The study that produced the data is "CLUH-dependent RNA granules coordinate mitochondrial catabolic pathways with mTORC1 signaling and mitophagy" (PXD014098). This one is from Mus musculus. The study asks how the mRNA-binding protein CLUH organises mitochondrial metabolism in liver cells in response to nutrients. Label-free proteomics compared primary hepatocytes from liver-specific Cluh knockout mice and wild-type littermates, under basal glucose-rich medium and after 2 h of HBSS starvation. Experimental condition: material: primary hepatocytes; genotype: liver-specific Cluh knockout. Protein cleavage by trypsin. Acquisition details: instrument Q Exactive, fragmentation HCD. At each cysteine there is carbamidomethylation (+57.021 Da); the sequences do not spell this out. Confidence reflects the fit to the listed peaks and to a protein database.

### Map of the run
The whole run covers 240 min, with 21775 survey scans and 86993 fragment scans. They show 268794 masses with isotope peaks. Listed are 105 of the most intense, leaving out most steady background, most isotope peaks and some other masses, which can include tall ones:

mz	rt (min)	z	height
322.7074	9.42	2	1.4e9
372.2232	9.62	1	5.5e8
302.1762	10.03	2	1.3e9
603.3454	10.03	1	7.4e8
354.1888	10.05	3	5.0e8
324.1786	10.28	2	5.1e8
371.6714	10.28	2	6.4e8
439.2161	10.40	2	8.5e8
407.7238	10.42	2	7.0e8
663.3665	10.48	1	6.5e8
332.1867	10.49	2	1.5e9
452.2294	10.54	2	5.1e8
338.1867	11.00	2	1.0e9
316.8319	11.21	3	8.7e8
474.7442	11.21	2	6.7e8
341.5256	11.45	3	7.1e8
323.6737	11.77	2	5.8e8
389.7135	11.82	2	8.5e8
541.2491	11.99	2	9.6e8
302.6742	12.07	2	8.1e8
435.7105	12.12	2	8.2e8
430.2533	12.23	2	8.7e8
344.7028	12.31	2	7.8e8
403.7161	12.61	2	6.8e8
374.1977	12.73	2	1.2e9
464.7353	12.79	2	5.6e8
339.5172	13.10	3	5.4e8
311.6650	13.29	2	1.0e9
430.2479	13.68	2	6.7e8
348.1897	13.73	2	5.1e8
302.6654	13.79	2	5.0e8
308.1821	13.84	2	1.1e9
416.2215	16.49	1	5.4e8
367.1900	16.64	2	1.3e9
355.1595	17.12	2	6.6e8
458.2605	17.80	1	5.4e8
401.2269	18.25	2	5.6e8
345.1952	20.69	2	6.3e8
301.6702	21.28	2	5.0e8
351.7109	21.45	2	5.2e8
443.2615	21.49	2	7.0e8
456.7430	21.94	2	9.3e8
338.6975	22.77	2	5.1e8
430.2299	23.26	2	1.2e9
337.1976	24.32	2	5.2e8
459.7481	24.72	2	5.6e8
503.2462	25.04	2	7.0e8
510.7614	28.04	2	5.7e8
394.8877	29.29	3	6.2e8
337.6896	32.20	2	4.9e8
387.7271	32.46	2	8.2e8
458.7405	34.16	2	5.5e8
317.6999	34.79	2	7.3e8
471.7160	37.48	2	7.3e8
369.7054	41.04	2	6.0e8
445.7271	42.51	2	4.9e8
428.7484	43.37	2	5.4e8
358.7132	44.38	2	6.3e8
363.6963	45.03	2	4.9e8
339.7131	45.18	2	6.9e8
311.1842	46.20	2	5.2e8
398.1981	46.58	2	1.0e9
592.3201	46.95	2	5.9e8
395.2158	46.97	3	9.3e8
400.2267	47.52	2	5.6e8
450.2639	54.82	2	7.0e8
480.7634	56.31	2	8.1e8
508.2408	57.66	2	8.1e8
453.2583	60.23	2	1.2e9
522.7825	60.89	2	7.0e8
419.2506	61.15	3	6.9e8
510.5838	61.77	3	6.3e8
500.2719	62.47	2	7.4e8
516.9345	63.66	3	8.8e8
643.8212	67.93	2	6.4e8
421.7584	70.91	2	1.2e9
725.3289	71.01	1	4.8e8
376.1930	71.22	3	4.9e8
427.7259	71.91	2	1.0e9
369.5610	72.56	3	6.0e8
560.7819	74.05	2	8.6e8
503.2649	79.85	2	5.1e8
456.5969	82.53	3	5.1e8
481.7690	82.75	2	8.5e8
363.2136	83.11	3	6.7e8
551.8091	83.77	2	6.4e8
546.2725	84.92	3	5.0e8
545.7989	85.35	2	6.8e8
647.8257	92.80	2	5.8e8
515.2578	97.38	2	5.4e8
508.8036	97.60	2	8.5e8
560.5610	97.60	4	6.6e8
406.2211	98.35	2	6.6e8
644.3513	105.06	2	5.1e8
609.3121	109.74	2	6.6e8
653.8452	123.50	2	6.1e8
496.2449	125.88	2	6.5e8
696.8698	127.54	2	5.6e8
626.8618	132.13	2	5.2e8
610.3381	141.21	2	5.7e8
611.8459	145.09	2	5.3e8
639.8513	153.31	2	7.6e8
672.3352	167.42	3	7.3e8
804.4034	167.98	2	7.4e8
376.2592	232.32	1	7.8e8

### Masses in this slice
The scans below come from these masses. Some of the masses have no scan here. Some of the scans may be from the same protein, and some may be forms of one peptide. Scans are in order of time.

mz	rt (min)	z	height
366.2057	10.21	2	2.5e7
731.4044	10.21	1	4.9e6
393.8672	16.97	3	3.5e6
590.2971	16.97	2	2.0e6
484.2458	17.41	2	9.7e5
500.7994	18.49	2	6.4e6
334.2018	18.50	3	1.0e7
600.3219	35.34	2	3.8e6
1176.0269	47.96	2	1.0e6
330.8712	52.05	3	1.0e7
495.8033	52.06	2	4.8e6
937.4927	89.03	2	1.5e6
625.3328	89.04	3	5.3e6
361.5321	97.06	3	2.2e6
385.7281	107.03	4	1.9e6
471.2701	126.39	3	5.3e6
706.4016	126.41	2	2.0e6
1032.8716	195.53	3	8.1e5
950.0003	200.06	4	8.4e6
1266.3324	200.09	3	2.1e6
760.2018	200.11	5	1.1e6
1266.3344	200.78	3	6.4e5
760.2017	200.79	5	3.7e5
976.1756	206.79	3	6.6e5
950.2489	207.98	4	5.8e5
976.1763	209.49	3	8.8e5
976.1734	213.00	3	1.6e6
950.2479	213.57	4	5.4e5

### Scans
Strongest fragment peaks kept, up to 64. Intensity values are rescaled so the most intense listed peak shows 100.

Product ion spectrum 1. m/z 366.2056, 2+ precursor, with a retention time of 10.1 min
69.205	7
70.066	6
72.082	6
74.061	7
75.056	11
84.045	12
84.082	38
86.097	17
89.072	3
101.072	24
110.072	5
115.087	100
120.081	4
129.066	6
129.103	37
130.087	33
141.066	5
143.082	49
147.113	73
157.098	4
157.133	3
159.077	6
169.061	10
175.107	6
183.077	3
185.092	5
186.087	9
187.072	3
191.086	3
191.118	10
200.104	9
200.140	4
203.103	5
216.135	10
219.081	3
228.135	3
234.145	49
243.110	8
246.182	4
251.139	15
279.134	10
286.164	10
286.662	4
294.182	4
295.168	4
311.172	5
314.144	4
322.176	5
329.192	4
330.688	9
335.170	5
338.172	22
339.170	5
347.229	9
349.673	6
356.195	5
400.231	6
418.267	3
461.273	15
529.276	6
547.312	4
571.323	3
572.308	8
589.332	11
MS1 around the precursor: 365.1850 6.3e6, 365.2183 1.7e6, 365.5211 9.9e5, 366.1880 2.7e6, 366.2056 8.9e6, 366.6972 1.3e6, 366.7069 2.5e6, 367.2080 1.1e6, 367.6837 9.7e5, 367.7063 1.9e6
Matched peaks:
147.113: y1
234.145: y2
347.229: y3
461.273: y4
589.332: y5
295.168: y5^2+
330.688: y6^2+
143.082: b2
129.103: y1-H2O
130.087: y1-NH3
216.135: y2-H2O
571.323: y5-H2O
572.308: y5-NH3
286.164: y5-H2O^2+
322.176: y6-NH3^2+
115.087: a2
200.104: internal AQ
200.140: internal NI-CO
228.135: internal NI
243.110: internal QN
314.144: internal AQN
356.195: internal QNI
84.045: imm. Q-NH3
84.082: imm. K-NH3
86.097: imm. L/I
101.072: imm. Q
Rank 1: AAQNISK - secure
From: Prohibitin-2 (Phb2, O35129)

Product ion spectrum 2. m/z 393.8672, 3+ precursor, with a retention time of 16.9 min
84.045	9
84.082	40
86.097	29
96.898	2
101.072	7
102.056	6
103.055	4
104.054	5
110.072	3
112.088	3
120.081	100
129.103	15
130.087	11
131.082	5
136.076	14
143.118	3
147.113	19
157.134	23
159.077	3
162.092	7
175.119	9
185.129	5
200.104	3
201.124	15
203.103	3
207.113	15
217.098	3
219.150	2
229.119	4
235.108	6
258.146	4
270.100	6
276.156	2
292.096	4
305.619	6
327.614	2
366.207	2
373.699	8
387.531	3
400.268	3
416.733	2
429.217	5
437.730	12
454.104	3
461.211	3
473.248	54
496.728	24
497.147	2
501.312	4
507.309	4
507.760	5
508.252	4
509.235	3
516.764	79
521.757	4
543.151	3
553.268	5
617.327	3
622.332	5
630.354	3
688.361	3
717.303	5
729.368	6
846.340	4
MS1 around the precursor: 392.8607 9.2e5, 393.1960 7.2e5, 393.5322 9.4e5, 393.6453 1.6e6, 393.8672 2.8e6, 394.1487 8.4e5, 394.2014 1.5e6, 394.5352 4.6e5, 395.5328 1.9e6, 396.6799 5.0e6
Matched peaks:
175.119: y1
373.699: y6^2+
437.730: y7^2+
473.248: y8^2+
516.764: y9^2+
235.108: b2
729.368: y6-NH3
429.217: y7-NH3^2+
507.760: y9-H2O^2+
508.252: y9-NH3^2+
217.098: b2-H2O
207.113: a2
131.082: internal SA-CO
159.077: internal SA
200.104: internal AQ
84.045: imm. E-H2O
101.072: imm. Q
102.056: imm. E
112.088: imm. R-NH3
120.081: imm. F
Rank 1: FSAQSQARER - probable
From: Peroxisomal membrane protein 11B (Pex11b, Q9Z210)

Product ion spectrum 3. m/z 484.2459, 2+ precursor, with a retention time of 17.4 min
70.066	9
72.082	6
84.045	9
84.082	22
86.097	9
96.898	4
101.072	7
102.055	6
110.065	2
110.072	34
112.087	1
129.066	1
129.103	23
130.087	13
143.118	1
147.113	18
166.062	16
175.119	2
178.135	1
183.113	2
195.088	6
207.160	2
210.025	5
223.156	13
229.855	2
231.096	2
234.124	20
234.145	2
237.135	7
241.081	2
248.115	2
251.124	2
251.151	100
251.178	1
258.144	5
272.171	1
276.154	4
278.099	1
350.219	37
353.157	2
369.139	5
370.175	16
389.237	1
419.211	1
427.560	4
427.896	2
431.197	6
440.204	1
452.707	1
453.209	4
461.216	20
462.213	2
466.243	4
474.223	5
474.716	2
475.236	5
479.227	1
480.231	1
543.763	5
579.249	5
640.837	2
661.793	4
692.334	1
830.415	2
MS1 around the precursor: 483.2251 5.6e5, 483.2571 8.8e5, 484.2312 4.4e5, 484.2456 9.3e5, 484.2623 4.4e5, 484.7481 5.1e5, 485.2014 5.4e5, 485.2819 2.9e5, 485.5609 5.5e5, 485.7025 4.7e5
Matched peaks:
147.113: y1
276.154: y2
389.237: y3
830.415: y8
195.088: b2
353.157: b4
579.249: b6
692.334: b7
129.103: y1-H2O
130.087: y1-NH3
258.144: y2-H2O
248.115: b3-H2O
475.236: precursor-H2O^2+
70.066: imm. P
84.045: imm. E-H2O
84.082: imm. K-NH3
86.097: imm. L/I
102.055: imm. E
110.072: imm. H
Rank 1: HGASPELQ(deam)K - probable
From: Peroxisomal membrane protein 11B (Pex11b, Q9Z210)

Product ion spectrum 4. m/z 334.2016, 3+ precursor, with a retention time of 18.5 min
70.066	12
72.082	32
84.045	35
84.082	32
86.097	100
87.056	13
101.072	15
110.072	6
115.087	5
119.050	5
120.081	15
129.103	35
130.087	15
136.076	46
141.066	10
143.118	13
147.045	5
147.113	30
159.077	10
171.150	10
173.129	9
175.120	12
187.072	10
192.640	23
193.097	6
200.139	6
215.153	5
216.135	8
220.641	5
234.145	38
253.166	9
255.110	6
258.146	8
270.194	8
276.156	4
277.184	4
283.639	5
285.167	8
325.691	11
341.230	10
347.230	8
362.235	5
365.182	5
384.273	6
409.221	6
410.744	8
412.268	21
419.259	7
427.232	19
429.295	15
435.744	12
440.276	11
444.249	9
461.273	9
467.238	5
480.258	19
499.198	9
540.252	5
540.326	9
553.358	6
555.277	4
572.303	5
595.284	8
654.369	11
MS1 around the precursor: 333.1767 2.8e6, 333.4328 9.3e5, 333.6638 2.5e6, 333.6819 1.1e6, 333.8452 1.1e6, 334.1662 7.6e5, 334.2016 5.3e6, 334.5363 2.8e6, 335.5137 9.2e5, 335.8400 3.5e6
Relative to scan 1, the neutral mass is about 269.19 Da heavier. Shared peaks include scan 1's y1, y2, y3 and y4. Shifted by that mass: scan 1's b2 to 412.268 (b4 here).
Matched peaks:
147.113: y1
234.145: y2
347.230: y3
461.273: y4
270.194: b2
341.230: b3
412.268: b4
540.326: b5
654.369: b6
129.103: y1-H2O
130.087: y1-NH3
216.135: y2-H2O
572.303: y5-NH3
435.744: y8-NH3^2+
253.166: b2-NH3
384.273: a4
427.232: internal AQNI
84.045: imm. Q-NH3
84.082: imm. K-NH3
86.097: imm. L/I
87.056: imm. N
101.072: imm. Q
Rank 1: IRAAQNISK - secure
From: Prohibitin-2 (Phb2, O35129)

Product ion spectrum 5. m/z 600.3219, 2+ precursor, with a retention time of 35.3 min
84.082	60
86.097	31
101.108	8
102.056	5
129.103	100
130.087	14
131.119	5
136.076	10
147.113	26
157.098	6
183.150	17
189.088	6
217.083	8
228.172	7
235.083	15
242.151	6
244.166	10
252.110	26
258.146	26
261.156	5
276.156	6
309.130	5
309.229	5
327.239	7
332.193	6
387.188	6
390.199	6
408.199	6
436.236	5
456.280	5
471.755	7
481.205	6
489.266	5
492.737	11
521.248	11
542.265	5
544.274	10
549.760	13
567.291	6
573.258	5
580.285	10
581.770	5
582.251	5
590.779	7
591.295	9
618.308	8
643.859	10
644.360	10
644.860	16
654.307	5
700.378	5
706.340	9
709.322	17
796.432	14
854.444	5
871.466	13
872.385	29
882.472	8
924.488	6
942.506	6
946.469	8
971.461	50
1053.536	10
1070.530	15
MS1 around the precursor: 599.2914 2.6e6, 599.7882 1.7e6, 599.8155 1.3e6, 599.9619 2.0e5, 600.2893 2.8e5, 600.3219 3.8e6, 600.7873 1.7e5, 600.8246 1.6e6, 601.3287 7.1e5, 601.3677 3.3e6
Matched peaks:
147.113: y1
276.156: y2
618.308: y5
871.466: y7
436.236: y7^2+
942.506: y8
471.755: y8^2+
258.146: b3
796.432: b8
924.488: b9
1053.536: b10
129.103: y1-H2O
130.087: y1-NH3
387.188: y3-NH3
854.444: y7-NH3
242.151: internal GLA
84.082: imm. K-NH3
86.097: imm. L/I
101.108: imm. K
102.056: imm. E
Rank 1: SGLAPRVDQEK - secure
From: Peroxisomal membrane protein 11B (Pex11b, Q9Z210)

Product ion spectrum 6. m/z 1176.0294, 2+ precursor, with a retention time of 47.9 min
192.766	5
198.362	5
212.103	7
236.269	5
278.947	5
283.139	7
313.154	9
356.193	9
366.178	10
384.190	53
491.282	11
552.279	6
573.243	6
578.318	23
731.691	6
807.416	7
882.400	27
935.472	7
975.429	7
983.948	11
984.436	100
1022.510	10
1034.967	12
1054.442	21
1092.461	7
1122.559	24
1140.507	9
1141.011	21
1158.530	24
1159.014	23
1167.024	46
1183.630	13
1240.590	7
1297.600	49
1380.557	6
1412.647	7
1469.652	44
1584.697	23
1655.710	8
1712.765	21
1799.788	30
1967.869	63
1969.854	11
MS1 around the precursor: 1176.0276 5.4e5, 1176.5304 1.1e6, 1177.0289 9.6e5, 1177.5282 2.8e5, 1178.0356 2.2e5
Matched peaks: none
Rank 1: not identified

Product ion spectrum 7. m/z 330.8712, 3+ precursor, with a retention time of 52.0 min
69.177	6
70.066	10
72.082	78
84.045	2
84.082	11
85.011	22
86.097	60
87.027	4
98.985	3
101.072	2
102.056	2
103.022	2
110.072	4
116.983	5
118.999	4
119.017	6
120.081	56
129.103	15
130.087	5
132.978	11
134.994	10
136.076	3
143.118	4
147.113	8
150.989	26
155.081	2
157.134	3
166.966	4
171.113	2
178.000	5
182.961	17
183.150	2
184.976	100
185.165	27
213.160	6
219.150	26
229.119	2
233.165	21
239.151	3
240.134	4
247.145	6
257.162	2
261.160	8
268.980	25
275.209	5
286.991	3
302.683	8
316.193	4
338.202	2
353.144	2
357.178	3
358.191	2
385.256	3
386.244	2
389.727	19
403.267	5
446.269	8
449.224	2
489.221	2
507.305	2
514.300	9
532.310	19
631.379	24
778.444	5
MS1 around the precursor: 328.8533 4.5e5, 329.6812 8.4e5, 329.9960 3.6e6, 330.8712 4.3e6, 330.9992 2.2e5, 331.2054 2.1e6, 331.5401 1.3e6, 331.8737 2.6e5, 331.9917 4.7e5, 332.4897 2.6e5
Matched peaks:
147.113: y1
275.209: y2
403.267: y3
532.310: y4
631.379: y5
316.193: y5^2+
778.444: y6
389.727: y6^2+
446.269: y7^2+
213.160: b2
129.103: y1-H2O
130.087: y1-NH3
385.256: y3-H2O
386.244: y3-NH3
514.300: y4-H2O
185.165: a2
219.150: internal FV-CO
229.119: internal VE
233.165: internal LF-CO
247.145: internal FV
257.162: internal QK
261.160: internal LF
357.178: internal VEQ
72.082: imm. V
84.045: imm. E-H2O
84.082: imm. K-NH3
86.097: imm. L/I
101.072: imm. Q
102.056: imm. E
120.081: imm. F
Rank 1: VLFVEQKK - secure
From: Large ribosomal subunit protein bL33m (Mrpl33, Q9CQP0)

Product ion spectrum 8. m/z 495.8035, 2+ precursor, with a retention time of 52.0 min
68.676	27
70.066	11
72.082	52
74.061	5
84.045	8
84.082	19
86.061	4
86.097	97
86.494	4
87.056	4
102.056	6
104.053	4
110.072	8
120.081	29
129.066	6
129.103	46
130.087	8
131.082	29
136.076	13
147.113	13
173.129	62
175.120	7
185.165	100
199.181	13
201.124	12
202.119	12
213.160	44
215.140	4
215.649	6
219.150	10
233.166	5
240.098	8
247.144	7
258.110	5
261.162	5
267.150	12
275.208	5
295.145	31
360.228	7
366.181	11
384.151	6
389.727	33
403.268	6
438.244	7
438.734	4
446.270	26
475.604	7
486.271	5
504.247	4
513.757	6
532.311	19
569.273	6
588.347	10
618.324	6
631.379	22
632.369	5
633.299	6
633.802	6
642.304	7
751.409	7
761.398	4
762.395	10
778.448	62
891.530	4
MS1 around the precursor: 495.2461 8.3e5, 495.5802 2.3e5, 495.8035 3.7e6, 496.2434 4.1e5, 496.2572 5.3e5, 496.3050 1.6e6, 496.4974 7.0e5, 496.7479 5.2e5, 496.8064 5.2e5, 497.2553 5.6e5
Same neutral mass as scan 7, at another charge and at about the same time. Recurring here: that scan's y1, y2, y3, y4, y5, y6, y6^2+ and y7^2+.
Matched peaks:
147.113: y1
275.208: y2
403.268: y3
532.311: y4
631.379: y5
778.448: y6
389.727: y6^2+
891.530: y7
446.270: y7^2+
213.160: b2
360.228: b3
129.103: y1-H2O
130.087: y1-NH3
185.165: a2
219.150: internal FV-CO
233.166: internal LF-CO
240.098: internal EQ-H2O
247.144: internal FV
258.110: internal EQ
261.162: internal LF
504.247: internal FVEQ
72.082: imm. V
84.045: imm. E-H2O
84.082: imm. K-NH3
86.097: imm. L/I
102.056: imm. E
120.081: imm. F
Rank 1: VLFVEQKK - secure
From: Large ribosomal subunit protein bL33m (Mrpl33, Q9CQP0)

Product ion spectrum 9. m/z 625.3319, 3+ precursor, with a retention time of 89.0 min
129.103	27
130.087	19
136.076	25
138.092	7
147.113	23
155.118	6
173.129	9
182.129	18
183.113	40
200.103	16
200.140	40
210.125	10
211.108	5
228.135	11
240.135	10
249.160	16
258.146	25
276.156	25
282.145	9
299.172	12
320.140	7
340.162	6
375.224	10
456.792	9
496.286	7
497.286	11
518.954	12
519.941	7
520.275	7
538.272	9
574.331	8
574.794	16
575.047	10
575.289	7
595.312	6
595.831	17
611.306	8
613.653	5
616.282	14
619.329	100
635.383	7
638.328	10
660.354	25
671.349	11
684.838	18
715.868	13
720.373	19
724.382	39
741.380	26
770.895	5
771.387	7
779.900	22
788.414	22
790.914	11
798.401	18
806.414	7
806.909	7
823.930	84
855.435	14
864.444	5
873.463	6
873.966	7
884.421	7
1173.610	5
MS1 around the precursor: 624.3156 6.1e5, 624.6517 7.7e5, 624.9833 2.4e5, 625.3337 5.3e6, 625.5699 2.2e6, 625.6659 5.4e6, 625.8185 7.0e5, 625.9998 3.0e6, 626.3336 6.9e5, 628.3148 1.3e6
Matched peaks:
147.113: y1
276.156: y2
375.224: y3
635.383: y5
496.286: y8^2+
595.831: y10^2+
660.354: y11^2+
724.382: y12^2+
788.414: y13^2+
823.930: y14^2+
873.463: y15^2+
228.135: b2
299.172: b3
520.275: b9^2+
864.444: b15^2+
129.103: y1-H2O
130.087: y1-NH3
258.146: y2-H2O
715.868: y12-NH3^2+
779.900: y13-NH3^2+
210.125: b2-H2O
211.108: b2-NH3
282.145: b3-NH3
611.306: b11-H2O^2+
684.838: b12-H2O^2+
741.380: b13-H2O^2+
790.914: b14-H2O^2+
855.435: b15-H2O^2+
200.140: a2
619.329: precursor-H2O^3+
200.103: internal AQ
873.966: y15^2+ M+1
Rank 1: QVAQQEAQRAQ(deam)FLVEK - probable; or QVAQQEAQ(deam)RAQFLVEK - outside chance
From: Prohibitin-2 (Phb2, O35129)

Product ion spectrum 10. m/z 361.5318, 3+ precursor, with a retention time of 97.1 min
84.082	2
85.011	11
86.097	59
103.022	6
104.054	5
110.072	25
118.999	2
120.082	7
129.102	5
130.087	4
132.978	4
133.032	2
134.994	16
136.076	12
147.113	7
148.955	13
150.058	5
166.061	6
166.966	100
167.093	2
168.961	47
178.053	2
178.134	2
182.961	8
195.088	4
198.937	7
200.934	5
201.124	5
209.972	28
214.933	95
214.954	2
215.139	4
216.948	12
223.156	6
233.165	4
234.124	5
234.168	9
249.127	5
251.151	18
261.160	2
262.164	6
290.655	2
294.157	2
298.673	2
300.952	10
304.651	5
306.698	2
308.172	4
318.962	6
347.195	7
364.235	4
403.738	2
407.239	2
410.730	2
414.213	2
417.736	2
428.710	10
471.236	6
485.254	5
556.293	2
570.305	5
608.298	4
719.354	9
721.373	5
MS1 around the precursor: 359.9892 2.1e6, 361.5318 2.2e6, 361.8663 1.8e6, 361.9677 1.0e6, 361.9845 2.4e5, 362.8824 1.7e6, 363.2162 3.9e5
Matched peaks:
147.113: y1
261.160: y2
215.139: b2
290.655: b5^2+
347.195: b6^2+
129.102: y1-H2O
130.087: y1-NH3
84.082: imm. K-NH3
86.097: imm. L/I
110.072: imm. H
Rank 1: TLLDHLENK - uncertain; or LIDHLENTK - uncertain
From: UDP-glucose:glycoprotein glucosyltransferase 1 (Uggt2, E9Q4X2), if the peptide is right

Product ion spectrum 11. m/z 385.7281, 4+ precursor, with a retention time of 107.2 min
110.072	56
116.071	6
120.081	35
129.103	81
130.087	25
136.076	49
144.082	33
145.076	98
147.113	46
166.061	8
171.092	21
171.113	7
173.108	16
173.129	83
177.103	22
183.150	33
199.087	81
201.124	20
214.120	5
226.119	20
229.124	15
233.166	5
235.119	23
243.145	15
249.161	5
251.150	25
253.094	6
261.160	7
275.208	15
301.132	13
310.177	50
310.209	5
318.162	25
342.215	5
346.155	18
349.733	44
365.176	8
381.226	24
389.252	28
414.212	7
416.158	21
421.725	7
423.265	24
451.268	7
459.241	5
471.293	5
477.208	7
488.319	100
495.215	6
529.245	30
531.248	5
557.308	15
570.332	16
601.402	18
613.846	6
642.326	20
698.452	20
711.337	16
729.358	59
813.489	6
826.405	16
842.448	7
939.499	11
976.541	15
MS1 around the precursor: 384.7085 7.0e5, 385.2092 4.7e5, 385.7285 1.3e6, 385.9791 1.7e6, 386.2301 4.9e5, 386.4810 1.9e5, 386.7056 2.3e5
Matched peaks:
147.113: y1
275.208: y2
389.252: y3
488.319: y4
601.402: y5
698.452: y6
349.733: y6^2+
813.489: y7
976.541: y8
557.308: y9^2+
613.846: y10^2+
201.124: b2
842.448: b7
421.725: b7^2+
939.499: b8
129.103: y1-H2O
130.087: y1-NH3
471.293: y4-NH3
173.129: a2
381.226: precursor-H2O^4+
342.215: internal VNK
414.212: internal LHY
416.158: internal HYD
451.268: internal SLLH
529.245: internal LHYD
110.072: imm. H
136.076: imm. Y
Rank 1: LSLLHYDPIVNKK - secure
From: Large ribosomal subunit protein bL33m (Mrpl33, Q9CQP0)

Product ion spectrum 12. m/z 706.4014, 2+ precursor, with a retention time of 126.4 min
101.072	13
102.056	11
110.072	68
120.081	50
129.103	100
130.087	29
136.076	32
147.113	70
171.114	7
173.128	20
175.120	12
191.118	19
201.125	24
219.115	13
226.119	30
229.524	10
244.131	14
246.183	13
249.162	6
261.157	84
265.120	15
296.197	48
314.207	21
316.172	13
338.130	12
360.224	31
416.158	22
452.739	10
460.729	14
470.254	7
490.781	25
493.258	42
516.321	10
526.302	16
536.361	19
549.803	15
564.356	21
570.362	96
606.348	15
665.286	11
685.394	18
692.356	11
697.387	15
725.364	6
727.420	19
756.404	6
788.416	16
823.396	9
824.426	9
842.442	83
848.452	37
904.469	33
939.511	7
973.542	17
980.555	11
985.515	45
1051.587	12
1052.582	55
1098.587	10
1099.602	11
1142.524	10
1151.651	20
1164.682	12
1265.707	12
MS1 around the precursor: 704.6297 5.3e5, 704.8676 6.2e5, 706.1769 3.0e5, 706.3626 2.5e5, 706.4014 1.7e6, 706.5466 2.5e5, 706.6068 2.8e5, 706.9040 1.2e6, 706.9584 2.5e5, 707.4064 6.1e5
Against scan 11, this peptide measures about 128.10 Da lighter. Recurring here: scan 11's b2, b7, b8 and y1. Moved by the same mass: that scan's y3 to 261.157 (y2 here), y4 to 360.224 (y3 here), y6 to 570.362 (y5 here), y7 to 685.394 (y6 here), y8 to 848.452 (y7 here).
Matched peaks:
147.113: y1
261.157: y2
360.224: y3
570.362: y5
685.394: y6
848.452: y7
985.515: y8
493.258: y8^2+
1098.587: y9
549.803: y9^2+
606.348: y10^2+
201.125: b2
314.207: b3
564.356: b5
727.420: b6
842.442: b7
939.511: b8
470.254: b8^2+
1052.582: b9
1151.651: b10
1265.707: b11
129.103: y1-H2O
130.087: y1-NH3
244.131: y2-NH3
296.197: b3-H2O
824.426: b7-H2O
173.128: a2
536.361: a5
697.387: precursor-H2O^2+
416.158: internal HYD
110.072: imm. H
136.076: imm. Y
Rank 1: LSLLHYDPIVNK - secure
From: Large ribosomal subunit protein bL33m (Mrpl33, Q9CQP0)

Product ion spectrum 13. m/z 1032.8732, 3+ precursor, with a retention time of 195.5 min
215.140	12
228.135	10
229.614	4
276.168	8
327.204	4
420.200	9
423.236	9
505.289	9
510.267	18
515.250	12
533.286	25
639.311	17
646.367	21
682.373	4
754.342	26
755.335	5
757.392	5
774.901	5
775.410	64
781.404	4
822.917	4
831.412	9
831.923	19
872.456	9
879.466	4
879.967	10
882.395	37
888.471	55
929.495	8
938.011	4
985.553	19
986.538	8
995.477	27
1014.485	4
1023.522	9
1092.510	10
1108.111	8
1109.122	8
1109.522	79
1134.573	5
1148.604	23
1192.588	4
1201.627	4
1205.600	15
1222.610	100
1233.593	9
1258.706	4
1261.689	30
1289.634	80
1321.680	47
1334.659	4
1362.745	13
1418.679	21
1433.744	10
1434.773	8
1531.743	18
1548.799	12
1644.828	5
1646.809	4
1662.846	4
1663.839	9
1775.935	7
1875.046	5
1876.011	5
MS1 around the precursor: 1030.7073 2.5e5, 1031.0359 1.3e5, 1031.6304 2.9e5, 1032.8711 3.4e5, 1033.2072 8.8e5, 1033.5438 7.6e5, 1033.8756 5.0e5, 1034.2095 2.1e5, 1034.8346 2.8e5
Matched peaks:
276.168: y2
423.236: y3
510.267: y4
639.311: y5
754.342: y6
882.395: y7
995.477: y8
1109.522: y9
1222.610: y10
1321.680: y11
1434.773: y12
1663.839: y14
215.140: b2
872.456: b8
985.553: b9
1148.604: b10
1261.689: b11
1362.745: b12
1548.799: b14
774.901: b14^2+
1662.846: b15
831.923: b15^2+
1775.935: b16
888.471: b16^2+
938.011: b17^2+
1108.111: b20^2+
1092.510: y9-NH3
1205.600: y10-NH3
1646.809: y14-NH3
1644.828: b15-H2O
822.917: b15-H2O^2+
879.466: b16-H2O^2+
879.967: b16-NH3^2+
929.495: b17-NH3^2+
228.135: internal NL
327.204: internal NLV
Rank 1: TIATSQNRIYLTADNLVLNLQDESFTR - secure
From: Prohibitin-2 (Phb2, O35129)

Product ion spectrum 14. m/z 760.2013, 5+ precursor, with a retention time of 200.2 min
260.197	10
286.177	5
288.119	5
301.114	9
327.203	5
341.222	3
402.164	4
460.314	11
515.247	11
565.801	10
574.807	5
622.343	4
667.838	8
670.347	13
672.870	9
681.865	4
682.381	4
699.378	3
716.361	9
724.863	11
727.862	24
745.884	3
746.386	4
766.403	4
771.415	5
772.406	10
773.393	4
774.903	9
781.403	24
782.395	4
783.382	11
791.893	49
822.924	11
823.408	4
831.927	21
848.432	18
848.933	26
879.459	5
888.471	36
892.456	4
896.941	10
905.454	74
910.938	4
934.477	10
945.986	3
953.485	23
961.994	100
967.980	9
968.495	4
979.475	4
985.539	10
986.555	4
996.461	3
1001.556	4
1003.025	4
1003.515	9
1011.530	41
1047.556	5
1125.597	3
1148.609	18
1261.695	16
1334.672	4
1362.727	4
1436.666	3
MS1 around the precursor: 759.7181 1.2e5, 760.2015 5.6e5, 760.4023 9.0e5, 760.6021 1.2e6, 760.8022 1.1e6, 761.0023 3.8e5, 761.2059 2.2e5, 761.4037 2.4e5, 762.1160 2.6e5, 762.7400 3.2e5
Against scan 13, the neutral mass is about 700.37 Da heavier. Recurring here: scan 13's b9, b10, b11, b12, b14^2+, b15^2+ and b16^2+.
Matched peaks:
260.197: y2
460.314: y4
670.347: y12^2+
727.862: y13^2+
791.893: y14^2+
848.432: y15^2+
905.454: y16^2+
961.994: y17^2+
1011.530: y18^2+
286.177: b3
716.361: b7
985.539: b9
1148.609: b10
574.807: b10^2+
1261.695: b11
1362.727: b12
681.865: b12^2+
774.903: b14^2+
831.927: b15^2+
888.471: b16^2+
783.382: y14-NH3^2+
896.941: y16-NH3^2+
953.485: y17-NH3^2+
1003.025: y18-NH3^2+
565.801: b10-H2O^2+
622.343: b11-H2O^2+
672.870: b12-H2O^2+
822.924: b15-H2O^2+
823.408: b15-NH3^2+
879.459: b16-H2O^2+
288.119: internal TAD
301.114: internal ADN
327.203: internal NLV
341.222: internal LNL
402.164: internal TADN
848.933: y15^2+ M+1
Rank 1: TIATSQNRIYLTADNLVLNLQDESFTRGSDSLIK - secure
From: Prohibitin-2 (Phb2, O35129)

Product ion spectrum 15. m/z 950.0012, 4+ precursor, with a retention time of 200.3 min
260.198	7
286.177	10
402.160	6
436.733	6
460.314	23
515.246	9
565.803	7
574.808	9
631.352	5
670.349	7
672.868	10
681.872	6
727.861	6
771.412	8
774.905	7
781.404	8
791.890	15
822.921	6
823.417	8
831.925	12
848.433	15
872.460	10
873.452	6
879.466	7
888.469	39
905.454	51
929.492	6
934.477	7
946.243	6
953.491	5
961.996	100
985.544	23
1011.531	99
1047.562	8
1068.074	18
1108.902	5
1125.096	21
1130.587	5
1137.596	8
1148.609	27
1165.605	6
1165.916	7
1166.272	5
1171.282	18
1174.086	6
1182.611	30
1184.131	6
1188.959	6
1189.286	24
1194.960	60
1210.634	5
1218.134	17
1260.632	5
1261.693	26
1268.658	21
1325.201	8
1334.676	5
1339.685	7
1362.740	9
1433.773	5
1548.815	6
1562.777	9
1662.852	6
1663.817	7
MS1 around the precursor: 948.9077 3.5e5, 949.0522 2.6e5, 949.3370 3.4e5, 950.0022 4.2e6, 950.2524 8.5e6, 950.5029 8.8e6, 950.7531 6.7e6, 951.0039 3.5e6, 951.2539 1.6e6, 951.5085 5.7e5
The same neutral mass as scan 14, in a different charge state and at about the same time. Recurring here: scan 14's y4, y12^2+, y13^2+, y14^2+, y15^2+, y16^2+, y17^2+ and y18^2+.
Matched peaks:
260.198: y2
460.314: y4
1210.634: y11
1339.685: y12
670.349: y12^2+
727.861: y13^2+
791.890: y14^2+
848.433: y15^2+
905.454: y16^2+
961.996: y17^2+
1011.531: y18^2+
1068.074: y19^2+
1125.096: y20^2+
1182.611: y21^2+
1218.134: y22^2+
1268.658: y23^2+
1325.201: y24^2+
1137.596: y30^3+
1171.282: y31^3+
1194.960: y32^3+
286.177: b3
872.460: b8
436.733: b8^2+
985.544: b9
1148.609: b10
574.808: b10^2+
1261.693: b11
631.352: b11^2+
1362.740: b12
681.872: b12^2+
1433.773: b13
1548.815: b14
774.905: b14^2+
1662.852: b15
831.925: b15^2+
888.469: b16^2+
953.491: y17-NH3^2+
1174.086: y21-NH3^2+
1130.587: b10-H2O
565.803: b10-H2O^2+
672.868: b12-H2O^2+
822.921: b15-H2O^2+
823.417: b15-NH3^2+
879.466: b16-H2O^2+
929.492: b17-NH3^2+
402.160: internal TADN
Rank 1: TIATSQNRIYLTADNLVLNLQDESFTRGSDSLIK - secure
From: Prohibitin-2 (Phb2, O35129)

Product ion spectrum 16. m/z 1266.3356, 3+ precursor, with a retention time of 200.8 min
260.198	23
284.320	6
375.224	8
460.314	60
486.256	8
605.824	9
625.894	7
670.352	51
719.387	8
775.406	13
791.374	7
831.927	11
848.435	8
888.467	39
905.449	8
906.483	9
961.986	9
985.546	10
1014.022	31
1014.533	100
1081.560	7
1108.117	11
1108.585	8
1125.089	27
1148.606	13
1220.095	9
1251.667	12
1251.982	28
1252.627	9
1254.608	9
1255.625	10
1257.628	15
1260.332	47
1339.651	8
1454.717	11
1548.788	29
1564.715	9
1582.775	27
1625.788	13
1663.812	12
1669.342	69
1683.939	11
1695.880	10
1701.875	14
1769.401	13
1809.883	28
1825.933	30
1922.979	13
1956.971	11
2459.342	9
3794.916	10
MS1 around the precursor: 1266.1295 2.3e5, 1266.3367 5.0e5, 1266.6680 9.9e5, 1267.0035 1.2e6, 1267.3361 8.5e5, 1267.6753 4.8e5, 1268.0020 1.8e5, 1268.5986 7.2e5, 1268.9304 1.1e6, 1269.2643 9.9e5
Same neutral mass as scan 15, in a different charge state and at about the same time. Shared peaks include scan 15's b16^2+, y2, y4, y12^2+, y15^2+, y16^2+, y17^2+ and y20^2+.
Matched peaks:
260.198: y2
460.314: y4
719.387: y7
605.824: y11^2+
670.352: y12^2+
1454.717: y13
1582.775: y14
1695.880: y15
848.435: y15^2+
1809.883: y16
905.449: y16^2+
1922.979: y17
961.986: y17^2+
1125.089: y20^2+
985.546: b9
1148.606: b10
1548.788: b14
831.927: b15^2+
888.467: b16^2+
1108.117: b20^2+
1669.342: b30^2+
1769.401: b32^2+
1825.933: b33^2+
1260.332: precursor-H2O^3+
Rank 1: TIATSQNRIYLTADNLVLNLQDESFTRGSDSLIK - probable
From: Prohibitin-2 (Phb2, O35129)

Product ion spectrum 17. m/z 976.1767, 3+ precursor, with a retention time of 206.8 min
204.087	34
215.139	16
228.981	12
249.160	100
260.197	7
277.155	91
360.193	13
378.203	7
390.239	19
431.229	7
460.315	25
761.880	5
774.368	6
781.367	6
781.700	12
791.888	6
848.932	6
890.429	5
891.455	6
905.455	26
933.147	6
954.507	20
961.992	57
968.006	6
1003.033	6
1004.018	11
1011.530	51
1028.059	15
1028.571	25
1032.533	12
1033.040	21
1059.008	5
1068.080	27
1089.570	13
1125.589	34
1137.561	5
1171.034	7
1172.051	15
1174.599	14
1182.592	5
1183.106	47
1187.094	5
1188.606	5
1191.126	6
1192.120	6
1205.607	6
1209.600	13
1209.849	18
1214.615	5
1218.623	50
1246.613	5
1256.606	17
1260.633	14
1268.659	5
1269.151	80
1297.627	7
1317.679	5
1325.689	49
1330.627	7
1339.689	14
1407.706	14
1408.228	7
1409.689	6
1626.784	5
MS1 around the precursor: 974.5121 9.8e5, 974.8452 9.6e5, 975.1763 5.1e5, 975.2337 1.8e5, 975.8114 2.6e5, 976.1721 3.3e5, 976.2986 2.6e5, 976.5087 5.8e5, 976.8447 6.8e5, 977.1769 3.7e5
Relative to scan 14, this peptide measures about 870.46 Da lighter. Recurring here: that scan's y2, y4, y14^2+, y17^2+ and y18^2+.
Matched peaks:
260.197: y2
460.315: y4
1339.689: y12
791.888: y14^2+
961.992: y17^2+
1011.530: y18^2+
1068.080: y19^2+
1125.589: y20^2+
1183.106: y21^2+
1218.623: y22^2+
1269.151: y23^2+
1325.689: y24^2+
277.155: b2
390.239: b3
905.455: b8
1003.033: y18-NH3^2+
1174.599: y21-NH3^2+
1209.600: y22-H2O^2+
1260.633: y23-NH3^2+
774.368: b7-H2O
1214.615: b11-NH3
249.160: a2
215.139: internal LT
360.193: internal YLT-H2O
378.203: internal YLT
Rank 1: IYLTADN(deam)LVLNLQDESFTRGSDSLIK - probable
From: Prohibitin-2 (Phb2, O35129)

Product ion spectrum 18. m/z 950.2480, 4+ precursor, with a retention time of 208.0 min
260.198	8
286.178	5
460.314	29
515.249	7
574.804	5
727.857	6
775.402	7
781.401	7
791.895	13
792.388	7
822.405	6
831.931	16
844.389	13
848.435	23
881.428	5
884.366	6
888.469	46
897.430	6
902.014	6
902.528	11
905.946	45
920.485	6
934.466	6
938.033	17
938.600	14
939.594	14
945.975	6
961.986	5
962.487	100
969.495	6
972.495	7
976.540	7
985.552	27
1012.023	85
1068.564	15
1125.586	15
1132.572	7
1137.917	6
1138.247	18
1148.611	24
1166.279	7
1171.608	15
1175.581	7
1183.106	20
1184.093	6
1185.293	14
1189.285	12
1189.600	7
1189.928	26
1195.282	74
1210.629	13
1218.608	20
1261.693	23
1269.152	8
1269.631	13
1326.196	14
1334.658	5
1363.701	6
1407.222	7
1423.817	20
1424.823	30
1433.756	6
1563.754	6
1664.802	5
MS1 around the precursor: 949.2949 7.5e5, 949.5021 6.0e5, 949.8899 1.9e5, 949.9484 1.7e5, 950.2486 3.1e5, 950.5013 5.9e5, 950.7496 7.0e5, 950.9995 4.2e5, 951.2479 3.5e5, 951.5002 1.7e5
Compared with scan 16, the neutral mass is about 0.98 Da heavier. Shared peaks include that scan's b9, b10, b15^2+, b16^2+, y2, y4 and y15^2+. Shifted by that mass, divided by the ion's charge: that scan's y16^2+ to 905.946, y17^2+ to 962.487, y20^2+ to 1125.586.
Matched peaks:
260.198: y2
460.314: y4
976.540: y9
1210.629: y11
727.857: y13^2+
791.895: y14^2+
848.435: y15^2+
905.946: y16^2+
962.487: y17^2+
1012.023: y18^2+
1068.564: y19^2+
1125.586: y20^2+
1183.106: y21^2+
1218.608: y22^2+
1269.152: y23^2+
1407.222: y25^2+
1137.917: y30^3+
1171.608: y31^3+
1195.282: y32^3+
286.178: b3
985.552: b9
1148.611: b10
574.804: b10^2+
1261.693: b11
1433.756: b13
831.931: b15^2+
888.469: b16^2+
897.430: y16-NH3^2+
945.975: precursor-NH3^4+
1138.247: y30^3+ M+1
Rank 1: TIATSQNRIYLTADNLVLN(deam)LQDESFTRGSDSLIK - probable; or TIATSQNRIYLTADNLVLNLQ(deam)DESFTRGSDSLIK - outside chance
From: Prohibitin-2 (Phb2, O35129)

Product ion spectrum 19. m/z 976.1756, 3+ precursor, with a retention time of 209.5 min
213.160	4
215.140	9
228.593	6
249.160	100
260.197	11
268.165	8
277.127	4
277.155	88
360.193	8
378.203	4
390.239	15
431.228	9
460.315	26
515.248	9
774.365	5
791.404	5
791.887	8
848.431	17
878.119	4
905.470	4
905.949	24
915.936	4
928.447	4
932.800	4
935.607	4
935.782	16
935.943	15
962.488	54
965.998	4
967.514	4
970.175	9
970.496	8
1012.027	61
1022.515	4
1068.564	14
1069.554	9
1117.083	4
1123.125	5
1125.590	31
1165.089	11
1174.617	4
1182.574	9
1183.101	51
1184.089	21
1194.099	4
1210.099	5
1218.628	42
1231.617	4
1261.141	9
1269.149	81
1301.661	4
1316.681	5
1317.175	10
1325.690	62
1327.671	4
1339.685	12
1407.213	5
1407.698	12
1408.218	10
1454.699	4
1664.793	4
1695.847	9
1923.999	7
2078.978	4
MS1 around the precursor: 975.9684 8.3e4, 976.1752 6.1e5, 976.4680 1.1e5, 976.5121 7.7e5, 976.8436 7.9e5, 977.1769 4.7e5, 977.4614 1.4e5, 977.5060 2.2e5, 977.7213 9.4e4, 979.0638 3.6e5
Same precursor as scan 17, but 3 min later. A modification may sit on another residue here, which would move the fragments between the two sites. The peaks in common include scan 17's y4, y12, y14^2+, y20^2+, y21^2+, y22^2+, y23^2+ and y24^2+.
Matched peaks:
260.197: y2
460.315: y4
1339.685: y12
1454.699: y13
791.887: y14^2+
1695.847: y15
848.431: y15^2+
905.949: y16^2+
1923.999: y17
962.488: y17^2+
1012.027: y18^2+
1068.564: y19^2+
1125.590: y20^2+
1183.101: y21^2+
1218.628: y22^2+
1269.149: y23^2+
1325.690: y24^2+
1407.213: y25^2+
277.155: b2
390.239: b3
791.404: b7
1117.083: y20-NH3^2+
1210.099: y22-NH3^2+
1316.681: y24-H2O^2+
1317.175: y24-NH3^2+
774.365: b7-NH3
249.160: a2
970.175: precursor-H2O^3+
970.496: precursor-NH3^3+
213.160: internal LV
215.140: internal LT
360.193: internal YLT-H2O
378.203: internal YLT
Rank 1: IYLTADNLVLN(deam)LQDESFTRGSDSLIK - secure
From: Prohibitin-2 (Phb2, O35129)

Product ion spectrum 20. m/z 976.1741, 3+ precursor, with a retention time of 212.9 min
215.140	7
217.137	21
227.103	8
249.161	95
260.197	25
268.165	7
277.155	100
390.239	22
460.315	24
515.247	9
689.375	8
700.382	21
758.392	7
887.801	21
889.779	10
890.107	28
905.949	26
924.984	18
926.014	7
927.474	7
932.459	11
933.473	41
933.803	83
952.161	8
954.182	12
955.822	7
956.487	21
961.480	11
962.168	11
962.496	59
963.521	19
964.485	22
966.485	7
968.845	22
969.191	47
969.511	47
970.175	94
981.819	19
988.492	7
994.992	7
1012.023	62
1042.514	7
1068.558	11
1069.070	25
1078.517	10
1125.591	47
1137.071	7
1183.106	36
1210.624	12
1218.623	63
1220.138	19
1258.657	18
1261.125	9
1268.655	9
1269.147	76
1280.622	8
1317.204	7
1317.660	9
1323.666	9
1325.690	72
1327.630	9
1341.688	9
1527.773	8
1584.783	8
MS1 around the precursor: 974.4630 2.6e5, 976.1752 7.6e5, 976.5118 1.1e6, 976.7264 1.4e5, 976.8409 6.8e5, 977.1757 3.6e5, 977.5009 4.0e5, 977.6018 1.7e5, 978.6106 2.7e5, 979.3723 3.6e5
Matched peaks:
260.197: y2
460.315: y4
905.949: y16^2+
962.496: y17^2+
1012.023: y18^2+
1068.558: y19^2+
1125.591: y20^2+
1183.106: y21^2+
1218.623: y22^2+
1269.147: y23^2+
1325.690: y24^2+
277.155: b2
390.239: b3
249.161: a2
970.175: precursor-H2O^3+
215.140: internal LT
Rank 1: IYLTADNLVLNLQ(deam)DESFTRGSDSLIK - uncertain; or IYLTADNLVLN(deam)LQDESFTRGSDSLIK - uncertain
From: Prohibitin-2 (Phb2, O35129), if the peptide is right

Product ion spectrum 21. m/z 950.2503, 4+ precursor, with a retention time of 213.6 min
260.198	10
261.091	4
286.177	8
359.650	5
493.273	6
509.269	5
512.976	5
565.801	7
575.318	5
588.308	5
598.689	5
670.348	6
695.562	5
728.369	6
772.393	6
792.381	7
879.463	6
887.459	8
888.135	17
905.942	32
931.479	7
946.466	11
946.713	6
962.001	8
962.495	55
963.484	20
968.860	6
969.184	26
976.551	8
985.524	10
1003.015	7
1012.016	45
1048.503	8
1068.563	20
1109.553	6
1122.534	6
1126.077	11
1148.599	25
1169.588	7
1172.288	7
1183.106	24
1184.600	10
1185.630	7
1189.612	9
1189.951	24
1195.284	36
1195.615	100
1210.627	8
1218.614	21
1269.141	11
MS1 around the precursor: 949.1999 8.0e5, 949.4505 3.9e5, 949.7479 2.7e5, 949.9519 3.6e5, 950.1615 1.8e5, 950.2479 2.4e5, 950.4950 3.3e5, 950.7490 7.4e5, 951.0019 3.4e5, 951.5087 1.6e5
The same precursor as scan 18, but 6 min later. A modification may sit on another residue here, which would move the fragments between the two sites. Recurring here: that scan's y16^2+, y17^2+, y18^2+, y19^2+, y21^2+, y22^2+, y23^2+ and y32^3+.
Matched peaks:
260.198: y2
976.551: y9
1210.627: y11
670.348: y12^2+
792.381: y14^2+
905.942: y16^2+
962.495: y17^2+
1012.016: y18^2+
1068.563: y19^2+
1183.106: y21^2+
1218.614: y22^2+
1269.141: y23^2+
1195.284: y32^3+
286.177: b3
985.524: b9
493.273: b9^2+
1148.599: b10
1003.015: y18-H2O^2+
565.801: b10-H2O^2+
879.463: b16-H2O^2+
1195.615: y32^3+ M+1
Rank 1: TIATSQNRIYLTADNLVLNLQ(deam)DESFTRGSDSLIK - favoured; or TIATSQNRIYLTADNLVLN(deam)LQDESFTRGSDSLIK - outside chance
From: Prohibitin-2 (Phb2, O35129)

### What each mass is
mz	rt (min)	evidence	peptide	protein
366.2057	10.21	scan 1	AAQNISK	Phb2
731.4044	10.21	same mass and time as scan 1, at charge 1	AAQNISK	Phb2
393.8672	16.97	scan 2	FSAQSQARER	Pex11b
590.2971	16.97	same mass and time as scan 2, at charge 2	FSAQSQARER	Pex11b
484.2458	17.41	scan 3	HGASPELQ(deam)K	Pex11b
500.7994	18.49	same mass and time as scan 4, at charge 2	IRAAQNISK	Phb2
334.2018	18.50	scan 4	IRAAQNISK	Phb2
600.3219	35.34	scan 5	SGLAPRVDQEK	Pex11b
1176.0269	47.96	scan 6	unknown	-
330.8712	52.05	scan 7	VLFVEQKK	Mrpl33
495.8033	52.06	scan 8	VLFVEQKK	Mrpl33
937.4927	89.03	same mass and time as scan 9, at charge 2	QVAQQEAQRAQ(deam)FLVEK (site uncertain)	Phb2
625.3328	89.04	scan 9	QVAQQEAQRAQ(deam)FLVEK (site uncertain)	Phb2
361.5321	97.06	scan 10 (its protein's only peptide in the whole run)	TLLDHLENK (only a guess)	Uggt2, if the peptide is right (rests on one peptide)
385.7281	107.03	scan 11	LSLLHYDPIVNKK	Mrpl33
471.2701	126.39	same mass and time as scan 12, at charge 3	LSLLHYDPIVNK	Mrpl33
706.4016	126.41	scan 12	LSLLHYDPIVNK	Mrpl33
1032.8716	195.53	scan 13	TIATSQNRIYLTADNLVLNLQDESFTR	Phb2
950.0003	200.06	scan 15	TIATSQNRIYLTADNLVLNLQDESFTRGSDSLIK	Phb2
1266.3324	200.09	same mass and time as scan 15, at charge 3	TIATSQNRIYLTADNLVLNLQDESFTRGSDSLIK	Phb2
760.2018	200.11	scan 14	TIATSQNRIYLTADNLVLNLQDESFTRGSDSLIK	Phb2
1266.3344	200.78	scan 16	TIATSQNRIYLTADNLVLNLQDESFTRGSDSLIK	Phb2
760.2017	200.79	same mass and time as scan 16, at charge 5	TIATSQNRIYLTADNLVLNLQDESFTRGSDSLIK	Phb2
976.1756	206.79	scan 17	IYLTADN(deam)LVLNLQDESFTRGSDSLIK	Phb2
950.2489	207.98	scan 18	TIATSQNRIYLTADNLVLN(deam)LQDESFTRGSDSLIK (site uncertain)	Phb2
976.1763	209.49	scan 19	IYLTADNLVLN(deam)LQDESFTRGSDSLIK	Phb2
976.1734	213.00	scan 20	IYLTADNLVLNLQ(deam)DESFTRGSDSLIK (only a guess)	Phb2, if the peptide is right
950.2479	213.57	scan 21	TIATSQNRIYLTADNLVLNLQ(deam)DESFTRGSDSLIK (site uncertain)	Phb2

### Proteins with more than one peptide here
- Scans 1, 4, 9, 13, 14, 15, 16, 17, 18, 19 and 21: 6 peptides of Prohibitin-2 (Phb2, O35129). These scans cover residues 201-216 and 254-296 of its 299 residues. Scan 20 may belong here too.
- Scans 2, 3 and 5: 3 peptides of Peroxisomal membrane protein 11B (Pex11b, Q9Z210). These scans cover residues 7-16, 35-43 and 108-118 of its 259 residues.
- Scans 7, 8, 11 and 12: 3 peptides of Large ribosomal subunit protein bL33m (Mrpl33, Q9CQP0). These scans cover residues 41-61 of its 65 residues.